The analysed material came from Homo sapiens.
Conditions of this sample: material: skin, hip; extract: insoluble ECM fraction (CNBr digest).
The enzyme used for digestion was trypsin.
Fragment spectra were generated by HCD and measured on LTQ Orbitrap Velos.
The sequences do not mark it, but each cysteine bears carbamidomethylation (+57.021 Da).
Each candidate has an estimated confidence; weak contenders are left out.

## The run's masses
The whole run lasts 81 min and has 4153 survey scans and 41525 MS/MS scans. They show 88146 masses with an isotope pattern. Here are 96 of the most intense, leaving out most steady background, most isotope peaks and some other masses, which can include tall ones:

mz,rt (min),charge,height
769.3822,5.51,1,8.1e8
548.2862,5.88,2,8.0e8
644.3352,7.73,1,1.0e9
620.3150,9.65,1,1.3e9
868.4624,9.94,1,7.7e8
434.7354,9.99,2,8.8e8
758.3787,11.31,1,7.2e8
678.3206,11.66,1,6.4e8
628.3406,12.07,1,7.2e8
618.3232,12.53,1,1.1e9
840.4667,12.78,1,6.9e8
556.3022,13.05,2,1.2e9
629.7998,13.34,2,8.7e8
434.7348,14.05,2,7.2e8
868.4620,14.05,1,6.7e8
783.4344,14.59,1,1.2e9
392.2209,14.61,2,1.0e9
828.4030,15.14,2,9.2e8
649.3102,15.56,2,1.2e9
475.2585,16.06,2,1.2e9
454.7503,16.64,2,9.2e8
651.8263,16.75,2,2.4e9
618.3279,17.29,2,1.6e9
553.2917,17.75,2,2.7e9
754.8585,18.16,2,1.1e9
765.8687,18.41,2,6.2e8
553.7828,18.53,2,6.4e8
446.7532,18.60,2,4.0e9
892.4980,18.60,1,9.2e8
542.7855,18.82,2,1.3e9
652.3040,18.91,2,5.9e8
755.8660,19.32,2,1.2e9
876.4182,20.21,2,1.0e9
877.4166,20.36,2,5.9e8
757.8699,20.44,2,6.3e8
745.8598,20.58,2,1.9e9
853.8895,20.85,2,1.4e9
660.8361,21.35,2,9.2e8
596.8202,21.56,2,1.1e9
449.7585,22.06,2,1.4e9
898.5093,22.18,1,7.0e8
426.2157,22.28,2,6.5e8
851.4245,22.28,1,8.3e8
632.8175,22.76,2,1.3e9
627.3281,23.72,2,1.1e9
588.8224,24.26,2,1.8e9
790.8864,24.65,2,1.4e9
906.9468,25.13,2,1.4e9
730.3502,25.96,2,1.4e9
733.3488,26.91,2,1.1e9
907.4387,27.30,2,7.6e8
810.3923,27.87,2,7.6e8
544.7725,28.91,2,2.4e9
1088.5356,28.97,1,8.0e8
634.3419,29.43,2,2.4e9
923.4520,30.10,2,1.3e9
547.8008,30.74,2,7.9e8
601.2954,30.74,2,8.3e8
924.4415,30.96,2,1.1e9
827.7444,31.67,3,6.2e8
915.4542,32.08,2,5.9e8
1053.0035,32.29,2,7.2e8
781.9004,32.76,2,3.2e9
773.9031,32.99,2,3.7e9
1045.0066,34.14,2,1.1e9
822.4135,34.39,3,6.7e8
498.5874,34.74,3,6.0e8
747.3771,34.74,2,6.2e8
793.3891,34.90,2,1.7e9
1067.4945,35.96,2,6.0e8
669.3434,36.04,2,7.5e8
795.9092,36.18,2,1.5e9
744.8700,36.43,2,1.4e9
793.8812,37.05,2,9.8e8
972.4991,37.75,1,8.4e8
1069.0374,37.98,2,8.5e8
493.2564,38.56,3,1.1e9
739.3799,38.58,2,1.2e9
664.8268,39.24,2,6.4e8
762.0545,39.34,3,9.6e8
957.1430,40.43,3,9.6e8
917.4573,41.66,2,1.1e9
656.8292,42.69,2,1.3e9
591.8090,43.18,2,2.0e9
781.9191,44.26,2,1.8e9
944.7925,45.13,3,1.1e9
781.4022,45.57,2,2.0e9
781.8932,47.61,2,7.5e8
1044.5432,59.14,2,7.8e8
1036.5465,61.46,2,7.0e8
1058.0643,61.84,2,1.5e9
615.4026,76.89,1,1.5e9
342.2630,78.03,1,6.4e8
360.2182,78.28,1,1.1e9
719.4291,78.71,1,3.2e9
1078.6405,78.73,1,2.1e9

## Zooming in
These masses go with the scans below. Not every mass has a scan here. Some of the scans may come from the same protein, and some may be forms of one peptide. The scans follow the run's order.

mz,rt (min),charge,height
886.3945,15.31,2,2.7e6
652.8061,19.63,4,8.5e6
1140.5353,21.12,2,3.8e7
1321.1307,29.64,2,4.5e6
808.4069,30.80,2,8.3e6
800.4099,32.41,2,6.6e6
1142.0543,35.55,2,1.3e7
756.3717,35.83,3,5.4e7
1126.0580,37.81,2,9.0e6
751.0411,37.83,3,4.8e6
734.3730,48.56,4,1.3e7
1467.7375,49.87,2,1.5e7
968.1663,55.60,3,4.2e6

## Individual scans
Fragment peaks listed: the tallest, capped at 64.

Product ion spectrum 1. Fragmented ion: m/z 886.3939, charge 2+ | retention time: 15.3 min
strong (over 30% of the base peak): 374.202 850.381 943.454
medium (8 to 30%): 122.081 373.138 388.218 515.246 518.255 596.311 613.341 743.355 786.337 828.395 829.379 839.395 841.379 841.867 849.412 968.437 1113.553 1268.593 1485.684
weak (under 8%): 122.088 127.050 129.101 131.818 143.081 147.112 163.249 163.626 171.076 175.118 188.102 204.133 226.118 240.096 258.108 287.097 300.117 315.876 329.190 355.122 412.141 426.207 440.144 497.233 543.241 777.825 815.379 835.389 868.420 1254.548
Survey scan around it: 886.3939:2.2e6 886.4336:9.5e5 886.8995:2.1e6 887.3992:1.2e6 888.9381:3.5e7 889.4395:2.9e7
First choice: DGNP[Oxidation]GSDGLPGRDGSP[Oxidation]GGK
Match confidence: 40%
Marked peaks:
y1	147.112
y2	204.133
y4	374.202
y6	518.255
y10	943.454
y12	1113.553
y16	1485.684
b3	287.097
y1-H2O	129.101
y9-H2O	828.395
y9-NH3	829.379
b5-NH3	440.144
internal-P[Oxidation]GS-H2O	240.096
internal-P[Oxidation]GS	258.108
internal-PGRD	426.207
internal-P[Oxidation]GSDGL	543.241

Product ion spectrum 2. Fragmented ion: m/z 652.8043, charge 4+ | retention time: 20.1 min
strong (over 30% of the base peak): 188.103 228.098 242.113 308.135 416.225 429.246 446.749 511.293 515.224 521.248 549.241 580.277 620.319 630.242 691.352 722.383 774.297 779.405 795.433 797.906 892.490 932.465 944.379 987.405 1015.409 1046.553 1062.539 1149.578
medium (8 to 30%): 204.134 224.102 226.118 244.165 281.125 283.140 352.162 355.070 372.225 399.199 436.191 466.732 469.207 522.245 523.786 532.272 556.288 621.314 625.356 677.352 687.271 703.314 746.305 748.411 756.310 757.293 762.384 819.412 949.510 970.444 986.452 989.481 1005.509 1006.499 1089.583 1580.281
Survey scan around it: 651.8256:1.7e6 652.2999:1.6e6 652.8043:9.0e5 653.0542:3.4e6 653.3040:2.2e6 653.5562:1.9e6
First choice: GDRGENGSP[Oxidation]GAP[Oxidation]GAP[Oxidation]GHPGPP[Oxidation]GPVGPAGK
Match confidence: 35%
Marked peaks:
y2	204.134
y4	372.225
y5	429.246
y9	795.433
y10	892.490
y10^2	446.749
y11	949.510
y12	1046.553
y12^2	523.786
y15^2	677.352
y18^2	797.906
y18^3	532.272
b5	515.224
y6-NH3	511.293
internal-GPA	226.118
internal-P[Oxidation]GA	242.113
internal-GPAG	283.140
internal-P[Oxidation]GH	308.135
internal-P[Oxidation]GAP[Oxidation]GH	549.241

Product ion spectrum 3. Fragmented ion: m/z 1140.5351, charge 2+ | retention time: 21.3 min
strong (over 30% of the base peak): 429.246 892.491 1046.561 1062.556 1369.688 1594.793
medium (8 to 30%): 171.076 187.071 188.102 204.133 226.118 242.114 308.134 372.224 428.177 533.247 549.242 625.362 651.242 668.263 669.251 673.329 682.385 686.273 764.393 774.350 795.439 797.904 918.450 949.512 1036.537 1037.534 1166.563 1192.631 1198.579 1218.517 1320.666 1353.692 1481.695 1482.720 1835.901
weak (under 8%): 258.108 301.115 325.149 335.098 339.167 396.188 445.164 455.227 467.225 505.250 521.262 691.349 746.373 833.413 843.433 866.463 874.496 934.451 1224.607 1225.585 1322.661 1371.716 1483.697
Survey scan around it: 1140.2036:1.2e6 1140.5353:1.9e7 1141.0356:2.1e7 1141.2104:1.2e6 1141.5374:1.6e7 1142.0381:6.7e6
First choice: GENGSP[Oxidation]GAPGAP[Oxidation]GHP[Oxidation]GPP[Oxidation]GPVGPAGK
Match confidence: 60%
Lower-ranked matches: GENGSP[Oxidation]GAP[Oxidation]GAPGHP[Oxidation]GPP[Oxidation]GPVGPAGK (15%)
Too few site-determining ions to place the modification firmly.
Marked peaks, assuming the first:
y2	204.133
y4	372.224
y5	429.246
y7	625.362
y8	682.385
y9	795.439
y10	892.491
y11	949.512
y12	1062.556
y15	1369.688
y18	1594.793
y18^2	797.904
y19^2	833.413
y21	1835.901
y21^2	918.450
b2	187.071
b3	301.115
b5	445.164
b8	686.273
b14	1218.517
b8-H2O	668.263
b8-NH3	669.251
internal-P[Oxidation]G	171.076
internal-GAP	226.118
internal-P[Oxidation]GA	242.114
internal-GSP[Oxidation]	258.108
internal-P[Oxidation]GH	308.134
internal-GPP[Oxidation]G	325.149
internal-P[Oxidation]GAP	339.167
internal-P[Oxidation]GAPG	396.188
internal-P[Oxidation]GAPGA	467.225
internal-PGAP[Oxidation]GH	533.247

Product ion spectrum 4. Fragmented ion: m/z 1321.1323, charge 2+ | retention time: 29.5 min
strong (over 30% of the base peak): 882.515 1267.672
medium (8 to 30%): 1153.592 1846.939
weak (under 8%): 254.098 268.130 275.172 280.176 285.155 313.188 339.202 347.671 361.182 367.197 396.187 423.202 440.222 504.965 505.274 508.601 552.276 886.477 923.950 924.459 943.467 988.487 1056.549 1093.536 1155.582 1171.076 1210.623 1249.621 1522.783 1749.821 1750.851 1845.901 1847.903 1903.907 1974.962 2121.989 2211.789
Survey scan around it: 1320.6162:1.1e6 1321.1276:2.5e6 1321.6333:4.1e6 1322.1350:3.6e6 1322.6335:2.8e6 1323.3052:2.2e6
First choice: GEGGPP[Oxidation]GVAGPP[Oxidation]GGSGPAGPP[Oxidation]GP[Oxidation]QGVKGER
Match confidence: 35%
Marked peaks:
y3	361.182
y8	886.477
y10	1056.549
y11	1153.592
y12	1210.623
y16	1522.783
y19	1749.821
y20	1846.939
y20^2	923.950
y21	1903.907
y22	1974.962
y26^2	1171.076
y21-H2O^2	943.467
internal-GPP[Oxidation]	268.130
internal-QGV	285.155
internal-PP[Oxidation]GV	367.197

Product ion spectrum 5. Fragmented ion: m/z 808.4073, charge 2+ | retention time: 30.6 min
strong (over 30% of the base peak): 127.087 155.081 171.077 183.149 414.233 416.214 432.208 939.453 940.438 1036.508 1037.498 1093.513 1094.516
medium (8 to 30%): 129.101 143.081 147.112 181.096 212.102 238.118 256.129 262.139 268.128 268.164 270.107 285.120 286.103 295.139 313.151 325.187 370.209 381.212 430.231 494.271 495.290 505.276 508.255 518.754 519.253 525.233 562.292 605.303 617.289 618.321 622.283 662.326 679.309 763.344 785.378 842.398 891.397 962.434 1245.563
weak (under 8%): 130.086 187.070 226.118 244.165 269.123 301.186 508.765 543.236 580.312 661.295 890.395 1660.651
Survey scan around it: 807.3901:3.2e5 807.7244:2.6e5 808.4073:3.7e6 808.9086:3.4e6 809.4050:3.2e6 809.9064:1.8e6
First choice: GPTGPIGPPGPAGQP[Oxidation]GDK
Match confidence: 70%
Marked peaks:
y1	147.112
y2	262.139
y4	432.208
y6	617.289
y8	785.378
y9	842.398
y10	939.453
y11	1036.508
y11^2	518.754
b2	155.081
b3	256.129
b4	313.151
b7	580.312
y1-H2O	129.101
y1-NH3	130.086
y5-NH3	543.236
b3-H2O	238.118
b4-H2O	295.139
b6-H2O	505.276
b7-H2O	562.292
a2	127.087
internal-P[Oxidation]G-CO	143.081
internal-P[Oxidation]G	171.077
internal-GPA	226.118
internal-GPI	268.164
internal-P[Oxidation]GD	286.103
internal-GPIG	325.187
internal-PGPAGQ	508.255
y11^2 M+1	519.253

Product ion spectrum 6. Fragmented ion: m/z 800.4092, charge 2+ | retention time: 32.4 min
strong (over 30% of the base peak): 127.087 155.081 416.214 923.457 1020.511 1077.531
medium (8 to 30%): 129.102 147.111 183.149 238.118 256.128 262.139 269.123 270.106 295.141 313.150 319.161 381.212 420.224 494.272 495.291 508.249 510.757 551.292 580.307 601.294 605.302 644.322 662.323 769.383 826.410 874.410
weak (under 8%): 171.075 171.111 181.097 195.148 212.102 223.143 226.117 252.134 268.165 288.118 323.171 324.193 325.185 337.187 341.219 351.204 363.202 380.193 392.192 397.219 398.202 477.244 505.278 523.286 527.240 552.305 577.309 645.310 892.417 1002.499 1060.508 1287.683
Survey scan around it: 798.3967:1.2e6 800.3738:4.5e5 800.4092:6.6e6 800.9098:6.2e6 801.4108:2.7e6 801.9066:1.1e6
First choice: GPTGPIGPPGPAGQPGDK
Match confidence: 99%
Marked peaks:
y1	147.111
y2	262.139
y3	319.161
y4	416.214
y6	601.294
y8	769.383
y9	826.410
y10	923.457
y11	1020.511
y11^2	510.757
y12	1077.531
b2	155.081
b3	256.128
b4	313.150
b6	523.286
b7	580.307
y1-H2O	129.102
y4-H2O	398.202
y5-NH3	527.240
y11-H2O	1002.499
y12-NH3	1060.508
b3-H2O	238.118
b4-H2O	295.141
b5-H2O	392.192
b6-H2O	505.278
a2	127.087
a6	495.291
internal-IG	171.111
internal-QP	226.117
internal-GPP	252.134
internal-GPI	268.165
internal-PGD	270.106
internal-PGPA	323.171
internal-GPIG	325.185
internal-PGPAG	380.193
internal-PPGPA	420.224
internal-PPGPAG	477.244
internal-PGPAGQ	508.249

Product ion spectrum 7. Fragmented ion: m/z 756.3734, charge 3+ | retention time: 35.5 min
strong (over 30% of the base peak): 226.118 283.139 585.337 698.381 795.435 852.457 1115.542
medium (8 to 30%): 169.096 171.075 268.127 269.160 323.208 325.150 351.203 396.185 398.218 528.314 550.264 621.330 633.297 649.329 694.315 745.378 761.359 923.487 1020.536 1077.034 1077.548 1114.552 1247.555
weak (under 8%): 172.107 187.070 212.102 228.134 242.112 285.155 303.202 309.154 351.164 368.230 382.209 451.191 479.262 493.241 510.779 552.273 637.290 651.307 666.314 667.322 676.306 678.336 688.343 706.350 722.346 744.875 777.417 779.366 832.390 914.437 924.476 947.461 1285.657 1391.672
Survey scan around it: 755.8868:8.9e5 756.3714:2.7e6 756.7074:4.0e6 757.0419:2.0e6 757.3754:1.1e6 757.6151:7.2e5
First choice: GEGGPPGVAGPP[Oxidation]GGSGPAGPP[Oxidation]GPQGVK
Match confidence: 65%
Lower-ranked matches: GEGGPPGVAGP[Oxidation]PGGSGPAGPP[Oxidation]GPQGVK (10%)
Too few site-determining ions to place the modification firmly.
Marked peaks, assuming the first:
y3	303.202
y5	528.314
y6	585.337
y7	698.381
y8	795.435
y8^2	398.218
y9	852.457
y10	923.487
y11	1020.536
y11^2	510.779
y12	1077.548
y16	1391.672
y17^2	744.875
b2	187.070
b8	651.307
b9	722.346
b10	779.366
b16	1247.555
b8-H2O	633.297
b10-H2O	761.359
internal-PA	169.096
internal-P[Oxidation]G	171.075
internal-GGP	212.102
internal-PQ	226.118
internal-GVA	228.134
internal-SGP	242.112
internal-GPP[Oxidation]	268.127
internal-GPQ	283.139
internal-QGV	285.155
internal-GGPP	309.154
internal-GPP[Oxidation]G	325.150
internal-PPGV	351.203
internal-PQGV	382.209
internal-P[Oxidation]GPQ	396.185
internal-PPGVAG	479.262
internal-PP[Oxidation]GPQ	493.241
internal-PP[Oxidation]GPQG	550.264
internal-P[Oxidation]GPQGV	552.273

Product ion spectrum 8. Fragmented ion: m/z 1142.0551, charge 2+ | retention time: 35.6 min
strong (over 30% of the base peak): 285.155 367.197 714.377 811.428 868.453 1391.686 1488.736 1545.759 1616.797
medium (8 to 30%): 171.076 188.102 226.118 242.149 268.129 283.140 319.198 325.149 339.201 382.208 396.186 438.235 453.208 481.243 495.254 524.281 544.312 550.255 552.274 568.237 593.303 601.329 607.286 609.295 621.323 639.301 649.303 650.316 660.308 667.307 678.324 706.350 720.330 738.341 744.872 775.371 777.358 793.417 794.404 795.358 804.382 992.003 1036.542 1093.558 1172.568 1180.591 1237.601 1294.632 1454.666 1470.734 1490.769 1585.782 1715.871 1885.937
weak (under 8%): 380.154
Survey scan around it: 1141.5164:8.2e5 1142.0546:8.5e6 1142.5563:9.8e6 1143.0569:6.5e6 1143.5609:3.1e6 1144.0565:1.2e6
First choice: GEGGPP[Oxidation]GVAGPPGGSGPAGPP[Oxidation]GP[Oxidation]QGVK
Match confidence: 75%
Marked peaks:
y5	544.312
y6	601.329
y7	714.377
y8	811.428
y9	868.453
y11	1036.542
y12	1093.558
y13	1180.591
y14	1237.601
y15	1294.632
y16	1391.686
y17	1488.736
y17^2	744.872
y18	1545.759
y19	1616.797
y20	1715.871
y22	1885.937
y23^2	992.003
b7	568.237
b8	667.307
b9	738.341
b10	795.358
y8-NH3	794.404
y15-NH3^2	639.301
y17-H2O	1470.734
b5-H2O	380.154
b9-H2O	720.330
b10-H2O	777.358
b19-H2O	1454.666
internal-P[Oxidation]G	171.076
internal-AGP	226.118
internal-GPP[Oxidation]	268.129
internal-GPAG	283.140
internal-QGV	285.155
internal-GGPP[Oxidation]	325.149
internal-PP[Oxidation]GV	367.197
internal-PPGGS	396.186
internal-PP[Oxidation]GVA	438.235
internal-PPGGSG	453.208
internal-PP[Oxidation]GVAG	495.254

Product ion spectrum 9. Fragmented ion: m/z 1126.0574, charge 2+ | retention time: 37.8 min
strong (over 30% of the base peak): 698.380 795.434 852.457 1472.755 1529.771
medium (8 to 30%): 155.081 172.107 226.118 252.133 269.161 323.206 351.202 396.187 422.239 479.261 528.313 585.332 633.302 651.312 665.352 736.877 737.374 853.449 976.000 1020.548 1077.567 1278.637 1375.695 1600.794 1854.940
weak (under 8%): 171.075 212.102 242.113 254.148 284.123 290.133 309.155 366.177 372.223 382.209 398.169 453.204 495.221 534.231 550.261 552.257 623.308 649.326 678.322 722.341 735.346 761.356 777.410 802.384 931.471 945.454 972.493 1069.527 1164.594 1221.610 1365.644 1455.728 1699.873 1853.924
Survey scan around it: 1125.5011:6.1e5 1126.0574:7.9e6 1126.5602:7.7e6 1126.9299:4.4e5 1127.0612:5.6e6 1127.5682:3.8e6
First choice: GEGGPPGVAGPPGGSGPAGPP[Oxidation]GPQGVK
Match confidence: 90%
Marked peaks:
y5	528.313
y6	585.332
y7	698.380
y8	795.434
y9	852.457
y11	1020.548
y12	1077.567
y13	1164.594
y14	1221.610
y15	1278.637
y16	1375.695
y17	1472.755
y17^2	736.877
y18	1529.771
y19	1600.794
y20	1699.873
y22	1853.924
y23^2	976.000
b5	398.169
b6	495.221
b8	651.312
b9	722.341
y17-NH3	1455.728
b7-H2O	534.231
b8-H2O	633.302
b10-H2O	761.356
internal-GP	155.081
internal-P[Oxidation]G	171.075
internal-GGP	212.102
internal-PQ	226.118
internal-SGP	242.113
internal-GPP	252.133
internal-PGV	254.148
internal-GGPP	309.155
internal-PPGV	351.202
internal-PQGV	382.209
internal-P[Oxidation]GPQ	396.187
internal-PPGVA	422.239
internal-PPGVAG	479.261
internal-PP[Oxidation]GPQG	550.261
y17^2 M+1	737.374
y22 M+1	1854.940

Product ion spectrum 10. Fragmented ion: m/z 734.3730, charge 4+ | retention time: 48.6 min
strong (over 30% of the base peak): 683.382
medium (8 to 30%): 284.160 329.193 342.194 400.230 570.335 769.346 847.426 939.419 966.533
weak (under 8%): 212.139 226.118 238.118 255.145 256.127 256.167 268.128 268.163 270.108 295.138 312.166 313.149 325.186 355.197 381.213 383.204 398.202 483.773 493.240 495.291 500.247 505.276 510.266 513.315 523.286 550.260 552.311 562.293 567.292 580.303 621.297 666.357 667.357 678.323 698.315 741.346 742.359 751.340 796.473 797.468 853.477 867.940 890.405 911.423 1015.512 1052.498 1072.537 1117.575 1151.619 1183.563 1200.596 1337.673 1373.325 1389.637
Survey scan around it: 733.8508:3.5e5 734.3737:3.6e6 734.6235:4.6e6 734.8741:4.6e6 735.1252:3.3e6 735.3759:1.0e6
Against scan 6, the neutral mass is about 1334.66 Da heavier. The peaks in common include that scan's b3, b4, b6 and b7.
First choice: GPTGPIGPP[Oxidation]GPAGQPGDKGEGGAP[Oxidation]GLP[Oxidation]GIAGPR
Match confidence: 65%
Marked peaks:
y3	329.193
y4	400.230
y5	513.315
y6	570.335
y7	683.382
y7^2	342.194
y8	796.473
y9	853.477
y10	966.533
y10^2	483.773
y13	1151.619
y15	1337.673
y19^2	867.940
b3	256.127
b4	313.149
b6	523.286
b7	580.303
b10	847.426
b12	1015.512
b13	1072.537
b14	1200.596
y2-NH3	255.145
y3-NH3	312.166
y4-NH3	383.204
y7-NH3	666.357
b3-H2O	238.118
b4-H2O	295.138
b6-H2O	505.276
b7-H2O	562.293
b14-NH3	1183.563
a6	495.291
a7	552.311
internal-QP	226.118
internal-GPP[Oxidation]	268.128
internal-GPI	268.163
internal-PGD	270.108
internal-P[Oxidation]GL	284.160
internal-GPIG	325.186
internal-AP[Oxidation]GL	355.197
internal-IGPP[Oxidation]	381.213
internal-PGDK	398.202
internal-PP[Oxidation]GPAG	493.240

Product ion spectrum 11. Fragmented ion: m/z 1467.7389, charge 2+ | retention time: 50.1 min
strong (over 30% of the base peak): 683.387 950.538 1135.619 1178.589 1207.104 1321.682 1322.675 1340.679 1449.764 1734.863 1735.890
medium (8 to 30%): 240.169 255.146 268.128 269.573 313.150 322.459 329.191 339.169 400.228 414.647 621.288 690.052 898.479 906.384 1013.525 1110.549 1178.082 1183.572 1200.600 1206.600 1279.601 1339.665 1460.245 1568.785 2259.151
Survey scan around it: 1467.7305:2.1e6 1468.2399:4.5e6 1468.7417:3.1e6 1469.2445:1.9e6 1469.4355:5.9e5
First choice: GPTGPIGPP[Oxidation]GPAGQP[Oxidation]GDKGEGGAPGLP[Oxidation]GIAGPR
Match confidence: 35%
Marked peaks:
y3	329.191
y4	400.228
y7	683.387
y10	950.538
y13	1135.619
y15	1321.682
y16	1449.764
y19	1734.863
y26^2	1178.082
y27^2	1206.600
b4	313.150
b14	1200.600
y2-NH3	255.146
b14-NH3	1183.572
internal-GPP[Oxidation]	268.128
y27^2 M+1	1207.104
y15 M+1	1322.675

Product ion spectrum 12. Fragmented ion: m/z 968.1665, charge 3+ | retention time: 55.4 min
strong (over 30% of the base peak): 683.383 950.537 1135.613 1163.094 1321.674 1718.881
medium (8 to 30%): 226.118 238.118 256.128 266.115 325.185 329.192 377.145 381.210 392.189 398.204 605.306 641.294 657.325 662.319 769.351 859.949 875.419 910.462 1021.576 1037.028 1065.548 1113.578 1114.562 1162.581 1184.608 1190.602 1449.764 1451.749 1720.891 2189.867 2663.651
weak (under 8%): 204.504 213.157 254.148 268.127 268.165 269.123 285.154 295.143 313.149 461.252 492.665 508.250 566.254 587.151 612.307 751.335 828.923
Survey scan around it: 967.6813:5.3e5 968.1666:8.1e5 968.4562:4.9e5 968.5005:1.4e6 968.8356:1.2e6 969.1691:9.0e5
First choice: GPTGPIGPPGPAGQPGDKGEGGAPGLP[Oxidation]GIAGPR
Match confidence: 35%
Marked peaks:
y3	329.192
y7	683.383
y10	950.537
y11	1021.576
y13	1135.613
y15	1321.674
y16	1449.764
y19	1718.881
y19^2	859.949
y25^2	1113.578
y27^2	1190.602
b3	256.128
b4	313.149
b14	1184.608
b3-H2O	238.118
b4-H2O	295.143
b5-H2O	392.189
b11-H2O	910.462
b20-H2O^2	875.419
a4	285.154
internal-QP	226.118
internal-GPI	268.165
internal-GPIG	325.185
internal-PGLP[Oxidation]	381.210
internal-PGDK	398.204
internal-PGPAGQ	508.250

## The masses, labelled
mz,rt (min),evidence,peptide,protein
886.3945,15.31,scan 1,DGNP[Oxidation]GSDGLPGRDGSP[Oxidation]GGK (only a guess),"COL3A1, if the peptide is right"
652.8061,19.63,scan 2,GDRGENGSP[Oxidation]GAP[Oxidation]GAP[Oxidation]GHPGPP[Oxidation]GPVGPAGK (only a guess),"COL3A1, if the peptide is right"
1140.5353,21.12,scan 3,GENGSP[Oxidation]GAPGAP[Oxidation]GHP[Oxidation]GPP[Oxidation]GPVGPAGK (uncertain),"COL3A1, if the peptide is right"
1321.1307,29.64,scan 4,GEGGPP[Oxidation]GVAGPP[Oxidation]GGSGPAGPP[Oxidation]GP[Oxidation]QGVKGER (only a guess),"COL3A1, if the peptide is right"
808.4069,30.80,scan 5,GPTGPIGPPGPAGQP[Oxidation]GDK (uncertain),"COL3A1, if the peptide is right"
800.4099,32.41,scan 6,GPTGPIGPPGPAGQPGDK,COL3A1
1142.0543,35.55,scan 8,GEGGPP[Oxidation]GVAGPPGGSGPAGPP[Oxidation]GP[Oxidation]QGVK (uncertain),"COL3A1, if the peptide is right"
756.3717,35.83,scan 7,GEGGPPGVAGPP[Oxidation]GGSGPAGPP[Oxidation]GPQGVK (uncertain),"COL3A1, if the peptide is right"
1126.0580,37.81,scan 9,GEGGPPGVAGPPGGSGPAGPP[Oxidation]GPQGVK,COL3A1
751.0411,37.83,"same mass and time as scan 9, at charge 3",GEGGPPGVAGPPGGSGPAGPP[Oxidation]GPQGVK,COL3A1
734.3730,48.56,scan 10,GPTGPIGPP[Oxidation]GPAGQPGDKGEGGAP[Oxidation]GLP[Oxidation]GIAGPR (uncertain),"COL3A1, if the peptide is right"
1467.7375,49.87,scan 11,GPTGPIGPP[Oxidation]GPAGQP[Oxidation]GDKGEGGAPGLP[Oxidation]GIAGPR (only a guess),"COL3A1, if the peptide is right"
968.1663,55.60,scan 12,GPTGPIGPPGPAGQPGDKGEGGAPGLP[Oxidation]GIAGPR (only a guess),"COL3A1, if the peptide is right"

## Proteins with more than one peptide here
- Scans 6 and 9: 2 peptides of Collagen alpha-1(III) chain (COL3A1, P02461). These scans cover residues 762-779 and 834-860 of its 1466 residues. Scans 1, 2, 3, 4, 5, 7, 8, 10, 11 and 12 may belong here too.